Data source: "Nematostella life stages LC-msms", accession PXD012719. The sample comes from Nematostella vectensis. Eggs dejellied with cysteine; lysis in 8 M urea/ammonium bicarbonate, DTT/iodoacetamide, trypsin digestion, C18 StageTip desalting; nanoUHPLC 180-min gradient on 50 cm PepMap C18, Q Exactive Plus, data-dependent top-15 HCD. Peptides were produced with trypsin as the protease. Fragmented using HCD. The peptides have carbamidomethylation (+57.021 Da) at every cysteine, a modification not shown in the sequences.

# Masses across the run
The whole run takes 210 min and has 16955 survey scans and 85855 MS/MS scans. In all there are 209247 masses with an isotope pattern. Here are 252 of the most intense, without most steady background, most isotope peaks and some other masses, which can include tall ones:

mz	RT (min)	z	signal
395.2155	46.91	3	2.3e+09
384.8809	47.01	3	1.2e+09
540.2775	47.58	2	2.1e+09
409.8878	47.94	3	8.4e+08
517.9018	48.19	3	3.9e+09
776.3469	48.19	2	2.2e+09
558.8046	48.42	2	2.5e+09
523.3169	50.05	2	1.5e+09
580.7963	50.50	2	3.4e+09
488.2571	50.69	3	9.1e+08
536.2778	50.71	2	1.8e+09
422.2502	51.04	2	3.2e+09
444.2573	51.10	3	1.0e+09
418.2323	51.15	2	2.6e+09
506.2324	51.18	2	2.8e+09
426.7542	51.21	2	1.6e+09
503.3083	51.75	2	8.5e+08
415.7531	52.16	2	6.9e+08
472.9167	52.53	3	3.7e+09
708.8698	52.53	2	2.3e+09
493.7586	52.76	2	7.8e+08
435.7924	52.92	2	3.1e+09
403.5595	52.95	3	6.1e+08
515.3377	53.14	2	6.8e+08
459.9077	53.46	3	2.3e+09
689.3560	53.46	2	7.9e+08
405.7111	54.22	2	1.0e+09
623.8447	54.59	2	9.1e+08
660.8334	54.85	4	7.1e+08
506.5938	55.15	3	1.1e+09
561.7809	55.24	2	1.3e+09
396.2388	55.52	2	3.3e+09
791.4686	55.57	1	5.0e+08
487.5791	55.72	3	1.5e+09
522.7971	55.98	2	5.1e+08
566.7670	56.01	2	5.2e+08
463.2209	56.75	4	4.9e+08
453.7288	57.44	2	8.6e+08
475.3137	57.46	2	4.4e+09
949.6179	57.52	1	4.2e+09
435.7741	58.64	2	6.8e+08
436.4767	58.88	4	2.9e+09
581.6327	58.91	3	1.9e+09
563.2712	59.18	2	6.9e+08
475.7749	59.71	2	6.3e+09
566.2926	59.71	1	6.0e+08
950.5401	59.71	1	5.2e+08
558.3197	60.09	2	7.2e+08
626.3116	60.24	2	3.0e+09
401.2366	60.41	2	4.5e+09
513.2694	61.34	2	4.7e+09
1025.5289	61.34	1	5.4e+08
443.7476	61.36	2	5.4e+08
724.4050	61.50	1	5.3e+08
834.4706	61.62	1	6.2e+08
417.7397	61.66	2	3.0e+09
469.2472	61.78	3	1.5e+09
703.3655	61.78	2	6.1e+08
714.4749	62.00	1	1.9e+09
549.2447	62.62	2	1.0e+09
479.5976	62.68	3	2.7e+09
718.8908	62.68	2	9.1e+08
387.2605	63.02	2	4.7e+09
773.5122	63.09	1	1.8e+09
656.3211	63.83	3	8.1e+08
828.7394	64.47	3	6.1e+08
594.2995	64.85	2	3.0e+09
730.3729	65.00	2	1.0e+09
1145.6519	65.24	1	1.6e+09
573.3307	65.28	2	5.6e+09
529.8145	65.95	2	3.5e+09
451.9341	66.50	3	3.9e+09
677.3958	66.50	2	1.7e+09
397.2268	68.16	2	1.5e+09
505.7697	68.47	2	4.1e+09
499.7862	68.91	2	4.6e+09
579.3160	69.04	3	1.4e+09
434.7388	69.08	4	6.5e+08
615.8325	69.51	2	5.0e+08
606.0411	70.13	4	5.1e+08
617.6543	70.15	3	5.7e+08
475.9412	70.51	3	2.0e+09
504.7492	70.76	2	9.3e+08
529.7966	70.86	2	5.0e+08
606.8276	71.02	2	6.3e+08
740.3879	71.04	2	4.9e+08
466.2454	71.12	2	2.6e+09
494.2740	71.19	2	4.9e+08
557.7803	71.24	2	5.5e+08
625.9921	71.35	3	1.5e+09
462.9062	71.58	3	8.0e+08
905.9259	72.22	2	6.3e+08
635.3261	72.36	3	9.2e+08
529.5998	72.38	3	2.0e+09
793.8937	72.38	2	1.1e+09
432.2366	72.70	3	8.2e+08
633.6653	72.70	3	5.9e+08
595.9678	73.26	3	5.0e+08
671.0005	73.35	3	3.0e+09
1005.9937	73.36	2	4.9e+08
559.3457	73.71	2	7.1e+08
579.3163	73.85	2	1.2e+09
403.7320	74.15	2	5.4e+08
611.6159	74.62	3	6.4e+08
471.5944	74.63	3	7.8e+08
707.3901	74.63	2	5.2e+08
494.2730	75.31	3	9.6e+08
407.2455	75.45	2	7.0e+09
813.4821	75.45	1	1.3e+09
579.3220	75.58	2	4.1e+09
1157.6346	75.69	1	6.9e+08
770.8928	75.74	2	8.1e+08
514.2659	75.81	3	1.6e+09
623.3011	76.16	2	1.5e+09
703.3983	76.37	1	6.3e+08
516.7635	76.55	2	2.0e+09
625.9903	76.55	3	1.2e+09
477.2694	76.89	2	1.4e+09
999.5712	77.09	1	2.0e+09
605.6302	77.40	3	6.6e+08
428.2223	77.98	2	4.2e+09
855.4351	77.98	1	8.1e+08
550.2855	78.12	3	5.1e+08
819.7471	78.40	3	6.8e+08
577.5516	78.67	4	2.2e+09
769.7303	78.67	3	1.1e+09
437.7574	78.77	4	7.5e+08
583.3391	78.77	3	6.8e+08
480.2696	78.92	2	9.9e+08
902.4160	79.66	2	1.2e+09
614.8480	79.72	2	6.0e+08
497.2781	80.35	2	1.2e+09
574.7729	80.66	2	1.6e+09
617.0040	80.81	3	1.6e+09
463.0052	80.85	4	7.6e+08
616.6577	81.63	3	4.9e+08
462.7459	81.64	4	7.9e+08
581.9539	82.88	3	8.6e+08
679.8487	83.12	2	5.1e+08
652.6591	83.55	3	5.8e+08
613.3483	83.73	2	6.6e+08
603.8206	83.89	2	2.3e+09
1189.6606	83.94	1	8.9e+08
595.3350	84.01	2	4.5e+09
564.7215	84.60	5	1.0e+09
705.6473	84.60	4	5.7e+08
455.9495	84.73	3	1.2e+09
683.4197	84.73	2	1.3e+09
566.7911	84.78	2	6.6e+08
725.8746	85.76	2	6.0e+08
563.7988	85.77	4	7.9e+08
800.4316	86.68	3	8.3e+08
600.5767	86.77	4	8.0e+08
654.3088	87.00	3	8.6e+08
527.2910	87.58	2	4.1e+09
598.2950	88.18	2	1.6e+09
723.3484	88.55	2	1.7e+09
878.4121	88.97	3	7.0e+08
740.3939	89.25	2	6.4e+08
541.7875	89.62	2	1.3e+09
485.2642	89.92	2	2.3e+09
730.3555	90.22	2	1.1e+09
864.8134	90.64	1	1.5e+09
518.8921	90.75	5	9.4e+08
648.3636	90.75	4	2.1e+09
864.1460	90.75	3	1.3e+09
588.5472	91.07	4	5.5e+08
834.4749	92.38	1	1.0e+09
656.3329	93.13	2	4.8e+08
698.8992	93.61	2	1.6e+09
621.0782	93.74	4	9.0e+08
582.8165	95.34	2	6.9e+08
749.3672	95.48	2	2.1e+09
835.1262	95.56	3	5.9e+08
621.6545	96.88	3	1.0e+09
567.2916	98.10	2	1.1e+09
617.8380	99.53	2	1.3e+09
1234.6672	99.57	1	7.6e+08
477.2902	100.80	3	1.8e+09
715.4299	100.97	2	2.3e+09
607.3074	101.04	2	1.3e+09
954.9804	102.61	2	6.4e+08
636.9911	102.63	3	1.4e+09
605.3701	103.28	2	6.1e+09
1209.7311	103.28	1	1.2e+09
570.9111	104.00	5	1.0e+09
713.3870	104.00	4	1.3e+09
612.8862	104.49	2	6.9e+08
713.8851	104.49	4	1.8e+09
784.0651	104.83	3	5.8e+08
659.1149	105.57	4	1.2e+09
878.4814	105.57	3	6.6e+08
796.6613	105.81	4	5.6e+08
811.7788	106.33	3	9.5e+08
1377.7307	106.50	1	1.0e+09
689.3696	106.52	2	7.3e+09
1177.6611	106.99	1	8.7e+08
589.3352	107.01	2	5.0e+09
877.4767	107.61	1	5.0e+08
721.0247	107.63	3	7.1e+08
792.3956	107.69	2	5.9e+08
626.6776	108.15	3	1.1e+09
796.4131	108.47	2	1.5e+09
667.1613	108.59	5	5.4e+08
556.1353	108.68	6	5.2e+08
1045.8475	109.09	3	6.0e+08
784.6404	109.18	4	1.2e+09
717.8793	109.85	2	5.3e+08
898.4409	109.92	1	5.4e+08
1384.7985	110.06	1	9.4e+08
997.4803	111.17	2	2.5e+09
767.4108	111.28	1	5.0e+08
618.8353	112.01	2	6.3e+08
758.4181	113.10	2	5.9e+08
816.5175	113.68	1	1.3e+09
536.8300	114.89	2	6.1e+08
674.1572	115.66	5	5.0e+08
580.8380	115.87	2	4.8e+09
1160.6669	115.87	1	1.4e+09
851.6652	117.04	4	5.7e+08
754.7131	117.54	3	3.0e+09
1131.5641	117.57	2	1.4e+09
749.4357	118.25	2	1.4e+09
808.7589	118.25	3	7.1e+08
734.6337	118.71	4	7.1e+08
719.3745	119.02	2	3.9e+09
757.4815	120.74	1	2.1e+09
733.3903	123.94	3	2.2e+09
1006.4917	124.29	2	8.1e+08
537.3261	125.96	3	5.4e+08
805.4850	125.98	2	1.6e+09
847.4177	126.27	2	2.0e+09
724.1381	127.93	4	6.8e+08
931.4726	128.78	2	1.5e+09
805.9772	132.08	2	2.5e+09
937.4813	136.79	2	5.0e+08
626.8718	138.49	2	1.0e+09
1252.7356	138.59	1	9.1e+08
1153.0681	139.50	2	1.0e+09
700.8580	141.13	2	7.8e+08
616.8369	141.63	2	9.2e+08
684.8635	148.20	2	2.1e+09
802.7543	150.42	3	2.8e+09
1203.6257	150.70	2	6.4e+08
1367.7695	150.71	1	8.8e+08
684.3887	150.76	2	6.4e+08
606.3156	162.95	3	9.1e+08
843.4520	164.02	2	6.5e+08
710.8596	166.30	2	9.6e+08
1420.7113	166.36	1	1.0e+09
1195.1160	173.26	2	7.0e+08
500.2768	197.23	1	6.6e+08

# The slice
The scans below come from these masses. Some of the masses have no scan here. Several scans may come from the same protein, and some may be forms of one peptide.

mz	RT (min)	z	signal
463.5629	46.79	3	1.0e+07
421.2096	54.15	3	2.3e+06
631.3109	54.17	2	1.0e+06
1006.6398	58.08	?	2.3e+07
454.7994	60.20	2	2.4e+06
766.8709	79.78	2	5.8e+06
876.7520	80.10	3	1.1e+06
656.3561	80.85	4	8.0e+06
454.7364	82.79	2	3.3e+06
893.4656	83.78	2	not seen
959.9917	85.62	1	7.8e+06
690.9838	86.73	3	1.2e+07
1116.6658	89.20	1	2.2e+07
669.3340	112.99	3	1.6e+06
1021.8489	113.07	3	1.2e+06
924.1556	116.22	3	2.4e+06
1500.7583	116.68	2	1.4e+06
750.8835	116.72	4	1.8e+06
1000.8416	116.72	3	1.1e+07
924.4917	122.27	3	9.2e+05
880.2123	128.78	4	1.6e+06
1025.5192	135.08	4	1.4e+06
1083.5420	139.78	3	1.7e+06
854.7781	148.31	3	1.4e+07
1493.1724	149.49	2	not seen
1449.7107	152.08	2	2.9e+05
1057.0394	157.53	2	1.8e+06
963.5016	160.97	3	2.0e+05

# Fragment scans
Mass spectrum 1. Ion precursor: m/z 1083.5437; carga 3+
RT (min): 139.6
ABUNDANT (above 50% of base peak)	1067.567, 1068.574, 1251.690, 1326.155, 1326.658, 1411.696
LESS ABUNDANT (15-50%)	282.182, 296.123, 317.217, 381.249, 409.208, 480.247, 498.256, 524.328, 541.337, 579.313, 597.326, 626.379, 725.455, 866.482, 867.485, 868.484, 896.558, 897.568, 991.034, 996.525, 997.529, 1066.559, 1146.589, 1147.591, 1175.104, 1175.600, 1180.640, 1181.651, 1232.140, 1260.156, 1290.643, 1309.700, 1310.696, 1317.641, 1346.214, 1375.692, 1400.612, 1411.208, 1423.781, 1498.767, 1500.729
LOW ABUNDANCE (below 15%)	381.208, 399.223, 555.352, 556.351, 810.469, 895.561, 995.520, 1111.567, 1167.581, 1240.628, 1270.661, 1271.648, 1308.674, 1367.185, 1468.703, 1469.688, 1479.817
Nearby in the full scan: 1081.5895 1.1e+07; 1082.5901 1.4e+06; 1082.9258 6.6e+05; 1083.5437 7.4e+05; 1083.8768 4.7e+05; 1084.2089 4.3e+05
Fragment assignments: 317.217 y3 +LGK, 1251.690 y11, 1479.817 y13 +EV, 1111.567 y19^2, 1175.600 y20^2 +Q, 1290.643 y22^2 +TE, 1326.155 y23^2 +A, 1375.692 y24^2 +V, 1411.208 y25^2 +A, 498.256 b5, 597.326 b6 +V, 1468.703 b14, 1317.641 y23-NH3^2, 1367.185 y24-NH3^2, 296.123 b3-H2O, 409.208 b4-H2O, 480.247 b5-H2O, 579.313 b6-H2O, 282.182 internal-PIA, 381.249 internal-PIAV, 1326.658 y23^2 13C
ID: ESPIAVATEQANEQHYEVPTEFFLTVLGK at M+1 (0.90)
Protein: (S)-coclaurine-N-methyltransferase (NEMVEDRAFT_v1g237881, A7RFL5)

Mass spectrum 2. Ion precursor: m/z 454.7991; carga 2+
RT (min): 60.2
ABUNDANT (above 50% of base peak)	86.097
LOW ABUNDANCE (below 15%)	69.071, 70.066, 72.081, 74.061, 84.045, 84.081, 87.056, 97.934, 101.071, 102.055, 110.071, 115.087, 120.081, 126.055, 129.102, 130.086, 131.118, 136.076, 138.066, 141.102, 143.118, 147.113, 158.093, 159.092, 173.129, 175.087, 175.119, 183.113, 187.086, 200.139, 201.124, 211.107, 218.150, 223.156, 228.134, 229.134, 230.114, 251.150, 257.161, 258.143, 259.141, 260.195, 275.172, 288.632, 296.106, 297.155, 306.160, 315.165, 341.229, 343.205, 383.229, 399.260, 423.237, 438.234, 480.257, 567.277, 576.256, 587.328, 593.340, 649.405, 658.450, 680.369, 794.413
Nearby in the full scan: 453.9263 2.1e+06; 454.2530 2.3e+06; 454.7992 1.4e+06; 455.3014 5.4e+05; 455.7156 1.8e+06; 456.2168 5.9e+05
Fragment assignments: 147.113 y1 +K, 260.195 y2 +I, 658.450 y6, 251.150 b2 +HL, 649.405 b6, 129.102 y1-H2O, 130.086 y1-NH3, 223.156 a2, 399.260 internal-ITLA, 74.061 imm T, 84.081 imm K-NH3, 86.097 imm L/I, 110.071 imm H
ID: HLITLAIK (0.90)
Protein: THO complex subunit 1 (NEMVEDRAFT_v1g219410, A7SY90)

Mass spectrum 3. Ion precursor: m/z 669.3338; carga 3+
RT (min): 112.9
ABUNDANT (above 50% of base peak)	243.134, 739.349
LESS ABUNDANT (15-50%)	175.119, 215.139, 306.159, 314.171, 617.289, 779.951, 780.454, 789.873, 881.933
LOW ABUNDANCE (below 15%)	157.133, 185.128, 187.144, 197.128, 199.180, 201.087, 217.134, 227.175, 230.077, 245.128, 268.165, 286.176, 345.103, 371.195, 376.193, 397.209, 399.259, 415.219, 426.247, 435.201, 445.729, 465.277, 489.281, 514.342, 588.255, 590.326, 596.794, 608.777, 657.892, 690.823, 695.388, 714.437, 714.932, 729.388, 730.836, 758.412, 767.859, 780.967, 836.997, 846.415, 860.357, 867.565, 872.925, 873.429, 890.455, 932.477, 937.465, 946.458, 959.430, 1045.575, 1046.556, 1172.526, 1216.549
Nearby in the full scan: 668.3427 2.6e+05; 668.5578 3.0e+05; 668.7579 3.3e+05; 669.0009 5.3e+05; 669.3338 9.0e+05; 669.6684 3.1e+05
Fragment assignments: no ion series assigned
ID: none found

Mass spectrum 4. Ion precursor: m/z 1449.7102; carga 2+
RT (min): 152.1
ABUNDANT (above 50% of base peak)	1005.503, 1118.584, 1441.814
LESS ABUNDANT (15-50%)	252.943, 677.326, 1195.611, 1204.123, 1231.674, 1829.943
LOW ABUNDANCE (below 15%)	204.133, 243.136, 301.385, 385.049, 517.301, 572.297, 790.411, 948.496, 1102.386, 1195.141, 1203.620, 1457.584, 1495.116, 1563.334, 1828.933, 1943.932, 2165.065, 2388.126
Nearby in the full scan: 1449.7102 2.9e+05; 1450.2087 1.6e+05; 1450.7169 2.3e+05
Fragment assignments: 204.133 y2 +GK, 517.301 y5 +ALE, 677.326 y6 +C, 790.411 y7 +L, 948.496 y9 +SA, 1005.503 y10 +G, 1118.584 y11 +I, 1231.674 y12 +I, 1441.814 y14 +PI, 1828.933 y18, 243.136 b2 +EL, 572.297 b5 +LSE, 1457.584 b13, 1829.943 y18 13C
ID: ELLSEYGYDGDNTPIIIGSALCALEGK (0.90)
Protein: Elongation factor Tu (NEMVEDRAFT_v1g229673, A7S8T2)

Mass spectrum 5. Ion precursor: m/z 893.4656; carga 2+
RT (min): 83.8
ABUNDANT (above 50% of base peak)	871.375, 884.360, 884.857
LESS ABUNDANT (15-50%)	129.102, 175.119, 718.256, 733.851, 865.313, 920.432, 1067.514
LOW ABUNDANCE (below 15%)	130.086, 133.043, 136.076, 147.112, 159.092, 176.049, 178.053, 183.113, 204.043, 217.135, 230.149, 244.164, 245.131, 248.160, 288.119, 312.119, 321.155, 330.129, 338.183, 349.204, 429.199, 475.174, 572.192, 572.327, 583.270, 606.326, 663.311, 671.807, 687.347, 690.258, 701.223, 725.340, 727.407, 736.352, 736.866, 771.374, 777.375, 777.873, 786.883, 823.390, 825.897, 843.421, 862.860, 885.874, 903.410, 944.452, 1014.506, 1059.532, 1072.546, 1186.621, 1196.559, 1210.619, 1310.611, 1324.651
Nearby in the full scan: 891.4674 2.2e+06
Fragment assignments: 175.119 y1 +R, 572.327 y4 +HFL, 687.347 y5 +D, 944.452 y7 +EQ, 1072.546 y8 +K, 330.129 b3 +(ac)-ASE, 429.199 b4 +V, 312.119 b3-H2O, 583.270 b6-H2O, 1196.559 b11-H2O
ID: (ac)-ASEVATLKEQDHFLR (0.90)
Protein: (S)-coclaurine-N-methyltransferase (NEMVEDRAFT_v1g237881, A7RFL5)

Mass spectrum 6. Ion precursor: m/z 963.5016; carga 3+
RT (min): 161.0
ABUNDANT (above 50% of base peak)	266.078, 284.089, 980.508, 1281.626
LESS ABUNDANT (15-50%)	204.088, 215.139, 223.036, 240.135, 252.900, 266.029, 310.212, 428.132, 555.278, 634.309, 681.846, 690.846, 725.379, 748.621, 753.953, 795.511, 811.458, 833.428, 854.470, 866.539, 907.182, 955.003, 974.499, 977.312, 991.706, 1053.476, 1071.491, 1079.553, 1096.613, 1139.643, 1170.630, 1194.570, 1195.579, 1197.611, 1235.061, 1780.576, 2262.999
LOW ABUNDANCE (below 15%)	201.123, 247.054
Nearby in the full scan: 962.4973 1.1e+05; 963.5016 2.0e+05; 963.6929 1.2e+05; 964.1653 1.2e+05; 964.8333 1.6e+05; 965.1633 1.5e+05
Fragment assignments: 833.428 y7, 980.508 y8 +F, 1079.553 y9 +V, 1281.626 y11 +SD, 1071.491 b11, 634.309 b13^2 +PV, 690.846 b14^2 +I, 1053.476 b11-H2O, 681.846 b14-H2O^2, 310.212 internal-LPV
ID: AAAHGTCSTTLPVILLSDVFDTITLDR at M+1 (0.90)
Protein: THO complex subunit 1 (NEMVEDRAFT_v1g219410, A7SY90)

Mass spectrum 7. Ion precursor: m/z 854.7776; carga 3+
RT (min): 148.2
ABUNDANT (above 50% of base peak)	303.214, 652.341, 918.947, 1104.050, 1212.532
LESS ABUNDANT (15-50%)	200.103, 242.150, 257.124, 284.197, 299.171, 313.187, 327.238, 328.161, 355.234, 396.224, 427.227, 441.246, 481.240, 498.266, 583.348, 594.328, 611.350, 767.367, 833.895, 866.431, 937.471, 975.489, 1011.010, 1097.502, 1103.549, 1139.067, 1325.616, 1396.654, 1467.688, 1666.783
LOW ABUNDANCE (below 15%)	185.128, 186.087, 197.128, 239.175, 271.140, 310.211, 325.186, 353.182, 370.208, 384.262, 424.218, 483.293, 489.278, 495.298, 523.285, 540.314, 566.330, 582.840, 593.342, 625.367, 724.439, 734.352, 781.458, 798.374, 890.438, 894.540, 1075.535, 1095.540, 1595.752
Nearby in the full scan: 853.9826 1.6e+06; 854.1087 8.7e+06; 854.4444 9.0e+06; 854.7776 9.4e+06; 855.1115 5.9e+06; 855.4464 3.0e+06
Fragment assignments: no ion series assigned
ID: unidentified

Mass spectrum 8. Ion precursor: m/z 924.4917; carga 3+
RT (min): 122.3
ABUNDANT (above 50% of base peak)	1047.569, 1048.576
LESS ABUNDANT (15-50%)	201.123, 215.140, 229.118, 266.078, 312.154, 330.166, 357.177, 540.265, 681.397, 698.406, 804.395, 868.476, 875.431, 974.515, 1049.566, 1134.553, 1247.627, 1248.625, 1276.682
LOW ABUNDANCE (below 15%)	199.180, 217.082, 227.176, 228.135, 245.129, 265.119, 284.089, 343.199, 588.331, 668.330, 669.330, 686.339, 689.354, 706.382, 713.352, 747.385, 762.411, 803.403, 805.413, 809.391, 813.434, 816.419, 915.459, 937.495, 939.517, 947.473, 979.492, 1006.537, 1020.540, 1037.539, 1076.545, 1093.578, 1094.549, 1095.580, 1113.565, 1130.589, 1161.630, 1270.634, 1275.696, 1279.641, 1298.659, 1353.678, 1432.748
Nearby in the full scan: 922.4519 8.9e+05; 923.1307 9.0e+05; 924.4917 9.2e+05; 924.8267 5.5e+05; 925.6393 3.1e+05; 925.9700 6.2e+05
Fragment assignments: 747.385 y8, 804.395 y9 +G, 875.431 y10 +A, 974.515 y11 +V, 1134.553 y12 +C, 1247.627 y13 +I, 1093.578 y22^2, 343.199 b3 +KVD, 698.406 b6 +ELL, 813.434 b7 +D, 762.411 b14^2, 201.123 y2-NH3, 1095.580 b10-NH3, 939.517 b17-H2O^2, 228.135 internal-VAG, 1248.625 y13 13C
ID: KVDELLDGNKLNAIICVAGGWAGGTAK at M+1 (0.80) or KVDELLDGN(deam)KLNAIICVAGGWAGGTAK (0.05)
Protein: Dihydropteridine reductase (NEMVEDRAFT_v1g242045, A7S0R5)

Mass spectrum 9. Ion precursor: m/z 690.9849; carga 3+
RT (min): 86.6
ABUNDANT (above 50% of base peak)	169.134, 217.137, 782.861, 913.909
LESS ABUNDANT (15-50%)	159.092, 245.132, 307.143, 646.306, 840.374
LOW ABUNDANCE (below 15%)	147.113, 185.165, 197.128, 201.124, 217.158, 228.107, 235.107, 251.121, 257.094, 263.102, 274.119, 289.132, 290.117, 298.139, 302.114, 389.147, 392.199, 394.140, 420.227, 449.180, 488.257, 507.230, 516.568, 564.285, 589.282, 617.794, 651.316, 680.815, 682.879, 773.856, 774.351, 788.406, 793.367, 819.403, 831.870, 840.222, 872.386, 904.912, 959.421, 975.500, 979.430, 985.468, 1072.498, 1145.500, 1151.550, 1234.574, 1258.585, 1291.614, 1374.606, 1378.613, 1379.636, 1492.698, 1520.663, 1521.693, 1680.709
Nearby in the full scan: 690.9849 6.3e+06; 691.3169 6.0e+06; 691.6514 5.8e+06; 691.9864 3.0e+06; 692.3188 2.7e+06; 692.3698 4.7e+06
Fragment assignments: 147.113 y1 +K, 307.143 y2 +C, 420.227 y3 +L, 564.285 y5 +GS, 651.316 y6 +S, 819.403 y8 +PA, 975.500 y9 +R, 488.257 y9^2, 589.282 y11^2 +SD, 1234.574 y12 +G, 617.794 y12^2, 1291.614 y13 +G, 646.306 y13^2, 1378.613 y14 +S, 840.374 y16^2 +DW, 913.909 y17^2 +F, 979.430 y18^2 +M, 245.132 b2 +LM, 392.199 b3 +F, 507.230 b4 +D, 782.861 b15^2, 289.132 y2-H2O, 290.117 y2-NH3, 680.815 y14-H2O^2, 773.856 y15-H2O^2, 774.351 y15-NH3^2, 831.870 y16-NH3^2, 904.912 y17-H2O^2, 217.137 a2, 201.124 internal-SL, 235.107 internal-FD-CO, 263.102 internal-FD, 274.119 internal-WS, 302.114 internal-DW, 389.147 internal-DWS, 394.140 internal-MFD, 449.180 internal-FDW, 159.092 imm W
ID: LMFDWSGGSDRPASGSLCK (0.99)
Protein: Dihydropteridine reductase (NEMVEDRAFT_v1g242045, A7S0R5)

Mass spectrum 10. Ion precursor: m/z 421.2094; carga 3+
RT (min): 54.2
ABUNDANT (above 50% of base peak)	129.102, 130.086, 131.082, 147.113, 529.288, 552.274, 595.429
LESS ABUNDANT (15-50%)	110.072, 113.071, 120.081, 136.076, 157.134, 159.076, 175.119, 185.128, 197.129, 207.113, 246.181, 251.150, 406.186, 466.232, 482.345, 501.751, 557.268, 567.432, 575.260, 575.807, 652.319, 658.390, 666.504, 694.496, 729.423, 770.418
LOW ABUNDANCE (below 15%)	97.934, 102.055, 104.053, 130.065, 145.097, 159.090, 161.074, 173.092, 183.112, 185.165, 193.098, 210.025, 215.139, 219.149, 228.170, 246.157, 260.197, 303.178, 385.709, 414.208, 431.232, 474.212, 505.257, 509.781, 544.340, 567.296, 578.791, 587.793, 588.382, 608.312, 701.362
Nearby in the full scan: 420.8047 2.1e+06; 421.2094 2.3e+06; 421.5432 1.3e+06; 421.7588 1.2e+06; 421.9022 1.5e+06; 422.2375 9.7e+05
Fragment assignments: 175.119 y1 +R, 246.157 y2 +A, 529.288 y4 +PW, 466.232 y7^2 +MRD, 501.751 y8^2 +A, 552.274 y9^2 +T, 587.793 y10^2 +A, 159.076 b2 +SA, 578.791 y10-H2O^2, 131.082 a2, 474.212 internal-AMRD, 104.053 imm M, 159.090 imm W
ID: SATAMRDPWAR (0.99)
Protein: NADH dehydrogenase [ubiquinone] 1 beta subcomplex subunit 3 (NEMVEDRAFT_v1g165533, A7S298)

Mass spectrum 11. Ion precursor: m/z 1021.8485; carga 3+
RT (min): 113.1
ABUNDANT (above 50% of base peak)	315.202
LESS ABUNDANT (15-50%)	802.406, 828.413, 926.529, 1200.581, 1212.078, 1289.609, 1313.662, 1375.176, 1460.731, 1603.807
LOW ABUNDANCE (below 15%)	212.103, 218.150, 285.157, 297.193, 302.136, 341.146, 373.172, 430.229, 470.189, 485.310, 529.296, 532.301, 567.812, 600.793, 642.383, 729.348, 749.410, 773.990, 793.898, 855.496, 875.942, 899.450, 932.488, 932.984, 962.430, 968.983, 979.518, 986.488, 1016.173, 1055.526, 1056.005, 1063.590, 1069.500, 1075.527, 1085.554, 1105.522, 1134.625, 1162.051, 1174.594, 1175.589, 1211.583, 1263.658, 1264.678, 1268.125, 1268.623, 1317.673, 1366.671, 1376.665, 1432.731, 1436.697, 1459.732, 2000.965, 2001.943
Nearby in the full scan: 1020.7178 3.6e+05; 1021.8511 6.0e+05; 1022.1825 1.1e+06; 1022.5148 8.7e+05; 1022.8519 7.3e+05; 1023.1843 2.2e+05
Fragment assignments: 218.150 y2 +AK, 315.202 y3 +P, 430.229 y4 +D, 529.296 y5 +V, 642.383 y6 +I, 855.496 y8 +NV, 926.529 y9 +A, 1063.590 y10 +H, 532.301 y10^2, 1134.625 y11 +A, 567.812 y11^2, 1263.658 y12 +E, 1603.807 y15 +PNE, 802.406 y15^2, 875.942 y16^2 +F, 932.488 y17^2 +L, 729.348 b5, 828.413 b6 +V, 899.450 b7 +A, 986.488 b8 +S, 1085.554 b9 +V, 1200.581 b10 +D, 600.793 b10^2, 1313.662 b11 +L, 1460.731 b12 +F, 2000.965 b17, 1069.500 b18^2 +H, 1162.051 b20^2 +AN, 1211.583 b21^2 +V, 1268.125 b22^2 +I, 1317.673 b23^2 +V, 1375.176 b24^2 +D, 297.193 y3-H2O, 793.898 y15-NH3^2, 1366.671 b24-NH3^2, 1432.731 a12, 1016.173 parent-NH3^3, 212.103 internal-PN, 285.157 internal-ANV, 302.136 internal-SVD, 341.146 internal-PNE, 373.172 internal-ASVD, 470.189 internal-PNEE, 932.984 y17^2 13C, 1212.078 b21^2 13C, 1268.623 b22^2 13C
ID: AREWWVASVDLFPNEEAHANVIVDPAK (0.99)
Protein: Dihydropteridine reductase (NEMVEDRAFT_v1g242045, A7S0R5)

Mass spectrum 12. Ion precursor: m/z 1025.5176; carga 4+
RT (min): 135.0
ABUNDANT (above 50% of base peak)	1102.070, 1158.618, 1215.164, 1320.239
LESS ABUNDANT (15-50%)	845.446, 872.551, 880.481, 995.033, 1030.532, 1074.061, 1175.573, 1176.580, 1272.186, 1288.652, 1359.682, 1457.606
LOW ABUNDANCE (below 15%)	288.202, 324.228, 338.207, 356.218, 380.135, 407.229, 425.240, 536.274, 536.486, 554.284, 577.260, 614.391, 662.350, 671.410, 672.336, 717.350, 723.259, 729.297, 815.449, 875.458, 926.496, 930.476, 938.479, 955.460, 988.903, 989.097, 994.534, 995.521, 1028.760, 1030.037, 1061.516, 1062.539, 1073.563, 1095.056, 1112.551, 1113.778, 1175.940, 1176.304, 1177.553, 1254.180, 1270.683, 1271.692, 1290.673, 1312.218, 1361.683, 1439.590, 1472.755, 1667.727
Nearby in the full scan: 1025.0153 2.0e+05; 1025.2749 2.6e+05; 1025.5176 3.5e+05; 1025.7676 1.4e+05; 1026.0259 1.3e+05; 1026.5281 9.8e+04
Fragment assignments: 872.551 y8, 994.534 y18^2, 1030.037 y19^2 +A, 1073.563 y20^2 +S, 1102.070 y21^2 +G, 1158.618 y22^2 +I, 1215.164 y23^2 +I, 1271.692 y24^2 +I, 1320.239 y25^2 +P, 880.481 y25^3, 1175.573 y33^3, 356.218 b3 +ELL, 1457.606 b13, 1667.727 b15 +PI, 338.207 b3-H2O, 425.240 b4-H2O, 554.284 b5-H2O, 717.350 b6-H2O, 1439.590 b13-H2O, 324.228 internal-PII, 995.033 y18^2 13C, 1030.532 y19^2 13C, 1074.061 y20^2 13C, 1272.186 y24^2 13C
ID: ELLSEYGYDGDNTPIIIGSALCALEGKNDDLGINSIKK at M+3 (0.90)
Protein: Elongation factor Tu (NEMVEDRAFT_v1g229673, A7S8T2)

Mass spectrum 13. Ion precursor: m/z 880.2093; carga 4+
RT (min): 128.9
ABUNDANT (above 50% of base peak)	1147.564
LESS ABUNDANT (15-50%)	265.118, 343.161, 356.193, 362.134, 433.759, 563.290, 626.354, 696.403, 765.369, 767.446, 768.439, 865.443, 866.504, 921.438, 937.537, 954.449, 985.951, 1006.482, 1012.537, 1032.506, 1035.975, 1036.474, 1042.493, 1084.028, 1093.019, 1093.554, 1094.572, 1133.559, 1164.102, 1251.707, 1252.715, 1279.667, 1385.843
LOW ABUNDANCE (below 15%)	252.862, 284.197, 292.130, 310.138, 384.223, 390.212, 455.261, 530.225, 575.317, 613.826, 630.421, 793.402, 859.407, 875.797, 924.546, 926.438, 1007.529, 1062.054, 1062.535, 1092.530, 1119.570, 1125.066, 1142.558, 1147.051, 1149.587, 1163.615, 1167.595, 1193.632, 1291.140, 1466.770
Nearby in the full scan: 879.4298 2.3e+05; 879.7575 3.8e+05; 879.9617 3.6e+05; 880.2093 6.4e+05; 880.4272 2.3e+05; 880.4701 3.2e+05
Fragment assignments: 630.421 y6, 924.546 y8 +FF, 1251.707 y11 +PTE, 626.354 y11^2, 696.403 b6, 767.446 b7 +A, 384.223 b7^2, 866.504 b8 +V, 433.759 b8^2, 937.537 b9 +A, 1084.028 b19^2, 1133.559 b20^2 +V, 575.317 b11-H2O^2, 1125.066 b20-NH3^2, 284.197 internal-IAV, 1252.715 y11 13C
ID: LRESPIAVATEQANEQHYEVPTEFFLTVLGK at M+1 (0.90)
Protein: (S)-coclaurine-N-methyltransferase (NEMVEDRAFT_v1g237881, A7RFL5)

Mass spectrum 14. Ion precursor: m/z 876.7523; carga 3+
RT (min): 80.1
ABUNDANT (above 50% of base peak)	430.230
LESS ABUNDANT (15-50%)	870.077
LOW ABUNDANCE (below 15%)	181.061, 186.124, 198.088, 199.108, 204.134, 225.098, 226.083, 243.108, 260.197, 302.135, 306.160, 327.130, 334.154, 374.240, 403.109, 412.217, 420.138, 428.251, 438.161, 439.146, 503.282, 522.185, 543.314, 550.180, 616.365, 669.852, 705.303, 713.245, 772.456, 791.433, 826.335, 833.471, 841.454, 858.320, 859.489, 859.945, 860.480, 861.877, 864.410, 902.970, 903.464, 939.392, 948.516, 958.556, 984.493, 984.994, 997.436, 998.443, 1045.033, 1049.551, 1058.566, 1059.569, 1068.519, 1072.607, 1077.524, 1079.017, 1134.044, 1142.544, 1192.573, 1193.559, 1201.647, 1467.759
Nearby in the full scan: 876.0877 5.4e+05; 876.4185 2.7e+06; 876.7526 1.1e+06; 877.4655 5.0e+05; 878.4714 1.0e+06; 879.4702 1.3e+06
Fragment assignments: 260.197 y2 +LK, 374.240 y3 +N, 503.282 y4 +E, 616.365 y5 +I, 772.456 y7 +GV, 859.489 y8 +S, 958.556 y9 +V, 1072.607 y10 +N, 1201.647 y11 +E, 669.852 y12^2 +H, 902.970 y16^2, 984.493 y17^2 +Y, 1077.524 y19^2 +GE, 1192.573 y21^2 +TE, 243.108 b2 +QN, 1068.519 y19-H2O^2, 225.098 b2-H2O, 226.083 b2-NH3, 327.130 b3-NH3, 826.335 b14-NH3^2, 997.436 b18-NH3^2, 870.077 parent-H2O^3, 903.464 y16^2 13C, 984.994 y17^2 13C
ID: QNTEGEYSHLEHENVSGVIENLK at M+2 (0.99)
Protein: Isocitrate dehydrogenase [NAD] subunit, mitochondrial (NEMVEDRAFT_v1g245762, A7SJV9)

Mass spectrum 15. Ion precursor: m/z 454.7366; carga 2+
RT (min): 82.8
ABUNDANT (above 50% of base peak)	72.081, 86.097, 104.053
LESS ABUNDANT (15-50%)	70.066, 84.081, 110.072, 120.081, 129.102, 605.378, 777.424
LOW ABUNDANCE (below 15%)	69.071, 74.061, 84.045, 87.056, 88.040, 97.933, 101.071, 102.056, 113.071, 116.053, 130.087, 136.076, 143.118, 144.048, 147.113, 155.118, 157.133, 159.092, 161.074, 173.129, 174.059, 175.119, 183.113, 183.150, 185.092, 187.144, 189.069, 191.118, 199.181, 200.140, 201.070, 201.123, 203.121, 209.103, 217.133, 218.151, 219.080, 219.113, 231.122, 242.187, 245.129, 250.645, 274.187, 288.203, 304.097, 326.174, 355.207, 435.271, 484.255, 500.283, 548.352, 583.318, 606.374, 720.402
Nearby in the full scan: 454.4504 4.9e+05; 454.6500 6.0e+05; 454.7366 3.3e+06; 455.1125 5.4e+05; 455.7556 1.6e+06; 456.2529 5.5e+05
Fragment assignments: 175.119 y1 +R, 288.203 y2 +L, 435.271 y3 +F, 548.352 y4 +L, 605.378 y5 +G, 720.402 y6 +D, 777.424 y7 +G, 189.069 b2 +MG, 304.097 b3 +D, 161.074 a2, 86.097 imm L/I, 88.040 imm D, 104.053 imm M, 120.081 imm F
ID: MGDGLFLR (0.99)
Protein: Isocitrate dehydrogenase [NAD] subunit, mitochondrial (NEMVEDRAFT_v1g245762, A7SJV9)

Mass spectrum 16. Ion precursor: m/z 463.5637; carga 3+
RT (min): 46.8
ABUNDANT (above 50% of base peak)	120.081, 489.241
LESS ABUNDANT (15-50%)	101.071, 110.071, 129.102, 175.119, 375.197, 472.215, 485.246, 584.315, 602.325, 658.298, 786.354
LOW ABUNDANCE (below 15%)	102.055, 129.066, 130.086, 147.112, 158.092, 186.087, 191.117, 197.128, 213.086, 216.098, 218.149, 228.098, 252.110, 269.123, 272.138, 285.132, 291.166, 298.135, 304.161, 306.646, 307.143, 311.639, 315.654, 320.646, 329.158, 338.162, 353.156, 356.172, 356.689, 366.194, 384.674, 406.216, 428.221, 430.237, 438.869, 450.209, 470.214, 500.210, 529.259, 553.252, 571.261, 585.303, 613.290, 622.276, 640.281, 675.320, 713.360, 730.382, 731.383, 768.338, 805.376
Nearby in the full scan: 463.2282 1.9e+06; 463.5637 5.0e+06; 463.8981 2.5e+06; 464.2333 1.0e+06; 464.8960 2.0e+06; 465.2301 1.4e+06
Fragment assignments: 147.112 y1 +K, 291.166 y3 +GS, 428.221 y4 +H, 485.246 y5 +G, 584.315 y6 +V, 731.383 y7 +F, 366.194 y7^2, 529.259 b5, 658.298 b6 +E, 805.376 b7 +F, 129.102 y1-H2O, 130.086 y1-NH3, 622.276 y12-NH3^2, 252.110 internal-GHG, 102.055 imm E, 110.071 imm H, 120.081 imm F
ID: KGDEVEFVGHGSK (0.95)
Protein: Elongation factor Tu (NEMVEDRAFT_v1g229673, A7S8T2)
Further peaks fit a co-eluting peptide: AFHNTSQINAER (3+), giving 175.119 y1, 304.161 y2, 356.172 b3, 375.197 y3, 470.214 b4, 489.241 y4, 571.261 b5, 602.325 y5, 730.382 y6, 786.354 b7

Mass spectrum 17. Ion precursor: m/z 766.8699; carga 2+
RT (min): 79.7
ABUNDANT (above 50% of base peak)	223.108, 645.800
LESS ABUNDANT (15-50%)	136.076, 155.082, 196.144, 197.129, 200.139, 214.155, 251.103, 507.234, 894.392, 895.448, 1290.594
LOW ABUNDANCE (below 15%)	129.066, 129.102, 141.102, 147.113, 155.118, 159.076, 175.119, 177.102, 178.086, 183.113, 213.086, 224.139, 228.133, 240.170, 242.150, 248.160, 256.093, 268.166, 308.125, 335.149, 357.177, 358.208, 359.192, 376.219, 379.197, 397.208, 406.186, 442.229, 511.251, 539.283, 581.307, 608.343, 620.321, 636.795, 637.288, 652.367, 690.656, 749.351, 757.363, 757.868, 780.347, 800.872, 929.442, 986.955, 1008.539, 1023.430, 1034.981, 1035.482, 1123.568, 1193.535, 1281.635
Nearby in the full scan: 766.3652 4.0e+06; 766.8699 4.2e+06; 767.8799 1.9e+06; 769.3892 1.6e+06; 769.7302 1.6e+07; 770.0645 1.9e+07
Fragment assignments: 175.119 y1 +R, 335.149 y2 +C, 406.186 y3 +A, 507.234 y4 +T, 620.321 y5 +I, 780.347 y6 +C, 894.392 y7 +N, 1023.430 y8 +E, 1193.535 y10 +GL, 1290.594 y11 +P, 645.800 y11^2, 242.150 b2 +QL, 636.795 y11-H2O^2, 637.288 y11-NH3^2, 224.139 b2-H2O, 379.197 b4-NH3, 214.155 a2, 757.363 parent-H2O^2, 155.082 internal-PG, 268.166 internal-LPG, 357.177 internal-LEN, 397.208 internal-PGLE, 511.251 internal-PGLEN, 757.868 parent-H2O^2 13C
ID: QLPGLENCITACR at M+1 (0.99)
Protein: Transmembrane protein 214 (NEMVEDRAFT_v1g244785, A7SEU8)

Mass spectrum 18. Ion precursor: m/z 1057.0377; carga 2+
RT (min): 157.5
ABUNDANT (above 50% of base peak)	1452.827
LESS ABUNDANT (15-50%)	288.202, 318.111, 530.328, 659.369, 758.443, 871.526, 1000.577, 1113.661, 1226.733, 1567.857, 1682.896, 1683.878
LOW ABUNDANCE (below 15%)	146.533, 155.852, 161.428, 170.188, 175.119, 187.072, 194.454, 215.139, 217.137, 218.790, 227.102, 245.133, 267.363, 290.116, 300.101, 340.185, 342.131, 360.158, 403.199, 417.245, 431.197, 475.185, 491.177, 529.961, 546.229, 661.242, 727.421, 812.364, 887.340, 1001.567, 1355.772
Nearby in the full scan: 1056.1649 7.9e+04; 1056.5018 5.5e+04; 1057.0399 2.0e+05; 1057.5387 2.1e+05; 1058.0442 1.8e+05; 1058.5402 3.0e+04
Fragment assignments: 175.119 y1 +R, 288.202 y2 +L, 417.245 y3 +E, 530.328 y4 +L, 659.369 y5 +E, 758.443 y6 +V, 871.526 y7 +L, 1000.577 y8 +E, 1113.661 y9 +L, 1226.733 y10 +L, 1355.772 y11 +E, 1452.827 y12 +P, 1567.857 y13 +D, 1682.896 y14 +D, 187.072 b2 +AD, 318.111 b3 +M, 431.197 b4 +I, 546.229 b5 +D, 661.242 b6 +D, 887.340 b8 +PE, 300.101 b3-H2O, 290.116 a3, 403.199 a4, 217.137 internal-MI-CO, 227.102 internal-PE, 245.133 internal-MI, 340.185 internal-PEL, 342.131 internal-DPE, 360.158 internal-DMI, 475.185 internal-DMID
ID: ADMIDDPELLELVELELR (0.99)
Protein: Elongation factor Tu (NEMVEDRAFT_v1g229673, A7S8T2)

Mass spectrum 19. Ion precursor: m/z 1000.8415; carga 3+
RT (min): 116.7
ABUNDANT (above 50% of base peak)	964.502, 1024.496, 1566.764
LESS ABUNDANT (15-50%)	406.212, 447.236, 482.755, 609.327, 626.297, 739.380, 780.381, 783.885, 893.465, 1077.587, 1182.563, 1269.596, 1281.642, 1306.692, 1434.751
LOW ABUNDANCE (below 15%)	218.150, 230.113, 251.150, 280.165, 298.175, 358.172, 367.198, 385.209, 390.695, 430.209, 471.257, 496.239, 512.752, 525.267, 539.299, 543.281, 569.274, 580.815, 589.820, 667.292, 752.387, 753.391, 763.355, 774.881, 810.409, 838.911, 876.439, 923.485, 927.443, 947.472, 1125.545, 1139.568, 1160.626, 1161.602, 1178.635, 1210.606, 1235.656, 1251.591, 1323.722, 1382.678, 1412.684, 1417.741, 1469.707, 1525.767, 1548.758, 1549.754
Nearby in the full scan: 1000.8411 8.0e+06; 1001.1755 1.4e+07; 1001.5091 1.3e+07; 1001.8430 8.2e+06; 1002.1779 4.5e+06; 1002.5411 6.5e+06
Fragment assignments: 218.150 y2 +AK, 406.212 y4 +GM, 569.274 y5 +Y, 626.297 y6 +G, 739.380 y7 +L, 927.443 y9 +GM, 1024.496 y10 +P, 512.752 y10^2, 1125.545 y11 +T, 1182.563 y12 +G, 1269.596 y13 +S, 1382.678 y14 +L, 1469.707 y15 +S, 1566.764 y16 +P, 783.885 y16^2, 251.150 b2 +HL, 496.239 b4 +MN, 667.292 b6 +NG, 780.381 b7 +L, 390.695 b7^2, 893.465 b8 +L, 447.236 b8^2, 964.502 b9 +A, 482.755 b9^2, 1077.587 b10 +L, 539.299 b10^2, 1178.635 b11 +T, 589.820 b11^2, 1235.656 b12 +G, 1306.692 b13 +A, 1434.751 b14 +Q, 1251.591 y13-H2O, 1548.758 y16-H2O, 774.881 y16-H2O^2, 838.911 y17-H2O^2, 763.355 b7-NH3, 876.439 b8-NH3, 947.472 b9-NH3, 1160.626 b11-H2O, 1161.602 b11-NH3, 580.815 b11-H2O^2, 609.327 b12-H2O^2, 752.387 a7, 230.113 internal-TGA, 280.165 internal-PSL-H2O, 298.175 internal-PSL, 358.172 internal-TGAQ, 385.209 internal-PSLS, 543.281 internal-PSLSGT, 1549.754 y16-H2O 13C
ID: HLMNNGLLALTGAQPSLSGTPGMLGYGMAK (0.99)
Protein: Dihydropteridine reductase (NEMVEDRAFT_v1g242045, A7S0R5)
Further peaks fit a co-eluting peptide: FNGGVLMAADTLGSYGSLAR (2+), giving 753.391 y7, 810.409 y8, 1139.568 y11, 1210.606 y12, 1281.642 y13, 1412.684 y14, 1525.767 y15

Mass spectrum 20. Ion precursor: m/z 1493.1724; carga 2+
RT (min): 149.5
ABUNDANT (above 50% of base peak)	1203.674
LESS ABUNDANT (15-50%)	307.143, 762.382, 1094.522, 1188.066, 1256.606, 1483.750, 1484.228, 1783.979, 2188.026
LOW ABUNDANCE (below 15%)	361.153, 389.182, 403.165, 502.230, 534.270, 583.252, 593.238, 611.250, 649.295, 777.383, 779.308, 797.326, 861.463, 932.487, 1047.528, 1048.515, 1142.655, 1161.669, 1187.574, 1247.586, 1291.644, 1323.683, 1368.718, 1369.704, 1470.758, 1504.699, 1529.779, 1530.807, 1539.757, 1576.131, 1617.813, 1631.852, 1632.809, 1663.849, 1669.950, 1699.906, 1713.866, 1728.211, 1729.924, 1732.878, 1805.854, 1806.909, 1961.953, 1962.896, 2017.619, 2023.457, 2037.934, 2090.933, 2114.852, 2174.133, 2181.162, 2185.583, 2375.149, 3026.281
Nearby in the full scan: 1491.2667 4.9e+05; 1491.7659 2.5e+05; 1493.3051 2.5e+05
Fragment assignments: 307.143 y2 +CK, 534.270 y4 +QV, 649.295 y5 +D, 762.382 y6 +L, 861.463 y7 +V, 932.487 y8 +A, 1047.528 y9 +D, 1247.586 y11 +AE, 1504.699 y13 +EQ, 1805.854 y16 +STL, 1961.953 y18 +GV, 2188.026 y20 +PE, 1094.522 y20^2, 1187.574 y21^2 +W, 611.250 b5, 797.326 b6 +W, 389.182 y3-NH3, 593.238 b5-H2O, 779.308 b6-H2O, 583.252 a5, 361.153 internal-SCI, 1188.066 y21^2 13C
ID: YSSCIWPEGVSTLEQAEDAVLDQVCK at M+1 (0.90)
Protein: (S)-coclaurine-N-methyltransferase (NEMVEDRAFT_v1g237881, A7RFL5)

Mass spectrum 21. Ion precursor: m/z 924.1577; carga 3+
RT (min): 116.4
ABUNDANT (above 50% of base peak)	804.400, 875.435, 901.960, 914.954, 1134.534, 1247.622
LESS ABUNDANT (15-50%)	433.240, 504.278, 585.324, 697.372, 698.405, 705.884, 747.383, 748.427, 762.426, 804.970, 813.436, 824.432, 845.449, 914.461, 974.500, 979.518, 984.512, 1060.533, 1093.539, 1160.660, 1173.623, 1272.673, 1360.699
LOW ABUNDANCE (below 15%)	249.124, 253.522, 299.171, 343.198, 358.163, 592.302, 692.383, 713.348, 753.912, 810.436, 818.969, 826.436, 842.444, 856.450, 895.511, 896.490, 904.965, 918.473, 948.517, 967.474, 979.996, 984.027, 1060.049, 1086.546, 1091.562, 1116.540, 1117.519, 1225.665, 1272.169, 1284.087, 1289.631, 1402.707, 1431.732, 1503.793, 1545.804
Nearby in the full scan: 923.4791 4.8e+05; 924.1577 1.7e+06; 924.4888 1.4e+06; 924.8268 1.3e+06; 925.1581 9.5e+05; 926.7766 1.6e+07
Fragment assignments: 433.240 y5, 504.278 y6 +A, 747.383 y8 +GW, 804.400 y9 +G, 875.435 y10 +A, 974.500 y11 +V, 1134.534 y12 +C, 1247.622 y13 +I, 1360.699 y14 +I, 1431.732 y15 +A, 1545.804 y16 +N, 979.518 y20^2, 343.198 b3 +KVD, 585.324 b5 +EL, 698.405 b6 +L, 813.436 b7 +D, 984.512 b9 +GN, 1225.665 b11 +KL, 705.884 b13^2 +NA, 762.426 b14^2 +I, 818.969 b15^2 +I, 948.517 b17^2 +CV, 984.027 b18^2 +A, 1116.540 y12-H2O, 1117.519 y12-NH3, 967.474 b9-NH3, 697.372 b13-NH3^2, 753.912 b14-NH3^2, 918.473 parent-NH3^3, 299.171 internal-LNA, 358.163 internal-DEL
ID: KVDELLDGNKLNAIICVAGGWAGGTAK (0.99)
Protein: Dihydropteridine reductase (NEMVEDRAFT_v1g242045, A7S0R5)

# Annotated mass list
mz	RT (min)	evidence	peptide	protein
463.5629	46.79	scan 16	KGDEVEFVGHGSK	Elongation factor Tu (A7S8T2)
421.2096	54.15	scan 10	SATAMRDPWAR	NADH dehydrogenase [ubiquinone] 1 beta subcomplex subunit 3 (A7S298)
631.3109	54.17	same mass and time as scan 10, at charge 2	SATAMRDPWAR	NADH dehydrogenase [ubiquinone] 1 beta subcomplex subunit 3 (A7S298)
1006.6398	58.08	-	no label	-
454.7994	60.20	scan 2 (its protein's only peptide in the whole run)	HLITLAIK	THO complex subunit 1 (A7SY90) (rests on one peptide)
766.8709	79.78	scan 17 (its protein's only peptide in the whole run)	QLPGLENCITACR at M+1	Transmembrane protein 214 (A7SEU8) (rests on one peptide)
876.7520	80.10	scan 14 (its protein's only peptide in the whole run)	QNTEGEYSHLEHENVSGVIENLK at M+2	Isocitrate dehydrogenase [NAD] subunit, mitochondrial (A7SJV9) (rests on one peptide)
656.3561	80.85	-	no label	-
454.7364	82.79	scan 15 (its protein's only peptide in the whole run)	MGDGLFLR	Isocitrate dehydrogenase [NAD] subunit, mitochondrial (A7SJV9) (rests on one peptide)
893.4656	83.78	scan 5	(ac)-ASEVATLKEQDHFLR	(S)-coclaurine-N-methyltransferase (A7RFL5)
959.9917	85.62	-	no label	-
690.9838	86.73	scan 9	LMFDWSGGSDRPASGSLCK	Dihydropteridine reductase (A7S0R5)
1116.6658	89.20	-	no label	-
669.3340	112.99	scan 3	no label	-
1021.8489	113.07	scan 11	AREWWVASVDLFPNEEAHANVIVDPAK	Dihydropteridine reductase (A7S0R5)
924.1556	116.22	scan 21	KVDELLDGNKLNAIICVAGGWAGGTAK	Dihydropteridine reductase (A7S0R5)
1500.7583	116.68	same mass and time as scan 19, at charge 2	HLMNNGLLALTGAQPSLSGTPGMLGYGMAK	Dihydropteridine reductase (A7S0R5)
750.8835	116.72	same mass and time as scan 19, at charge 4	HLMNNGLLALTGAQPSLSGTPGMLGYGMAK	Dihydropteridine reductase (A7S0R5)
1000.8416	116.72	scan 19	HLMNNGLLALTGAQPSLSGTPGMLGYGMAK	Dihydropteridine reductase (A7S0R5)
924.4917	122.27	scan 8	KVDELLDGNKLNAIICVAGGWAGGTAK at M+1 (uncertain)	Dihydropteridine reductase (A7S0R5)
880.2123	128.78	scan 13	LRESPIAVATEQANEQHYEVPTEFFLTVLGK at M+1	(S)-coclaurine-N-methyltransferase (A7RFL5)
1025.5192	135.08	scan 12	ELLSEYGYDGDNTPIIIGSALCALEGKNDDLGINSIKK at M+3	Elongation factor Tu (A7S8T2)
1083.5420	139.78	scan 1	ESPIAVATEQANEQHYEVPTEFFLTVLGK at M+1	(S)-coclaurine-N-methyltransferase (A7RFL5)
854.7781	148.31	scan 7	no label	-
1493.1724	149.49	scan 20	YSSCIWPEGVSTLEQAEDAVLDQVCK at M+1	(S)-coclaurine-N-methyltransferase (A7RFL5)
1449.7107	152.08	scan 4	ELLSEYGYDGDNTPIIIGSALCALEGK	Elongation factor Tu (A7S8T2)
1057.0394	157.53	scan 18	ADMIDDPELLELVELELR	Elongation factor Tu (A7S8T2)
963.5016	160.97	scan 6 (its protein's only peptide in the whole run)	AAAHGTCSTTLPVILLSDVFDTITLDR at M+1	THO complex subunit 1 (A7SY90) (rests on one peptide)

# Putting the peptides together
- Scans 1, 5, 13 and 20: 4 peptides of (S)-coclaurine-N-methyltransferase (NEMVEDRAFT_v1g237881, A7RFL5). These scans cover residues 2-16, 50-80 and 84-109 of its 349 residues.
- Scans 2 and 6: 2 peptides of THO complex subunit 1 (NEMVEDRAFT_v1g219410, A7SY90). These scans cover residues 72-106 of its 433 residues.
- Scans 4, 12, 16 and 18: 4 peptides of Elongation factor Tu (NEMVEDRAFT_v1g229673, A7S8T2). These scans cover residues 146-201 and 249-261 of its 404 residues.
- Scans 8, 9, 11, 19 and 21: 4 peptides of Dihydropteridine reductase (NEMVEDRAFT_v1g242045, A7S0R5). These scans cover residues 29-55, 67-93, 122-151 and 208-226 of its 244 residues.
- Scans 14 and 15: 2 peptides of Isocitrate dehydrogenase [NAD] subunit, mitochondrial (NEMVEDRAFT_v1g245762, A7SJV9). These scans cover residues 170-192 and 229-236 of its 394 residues.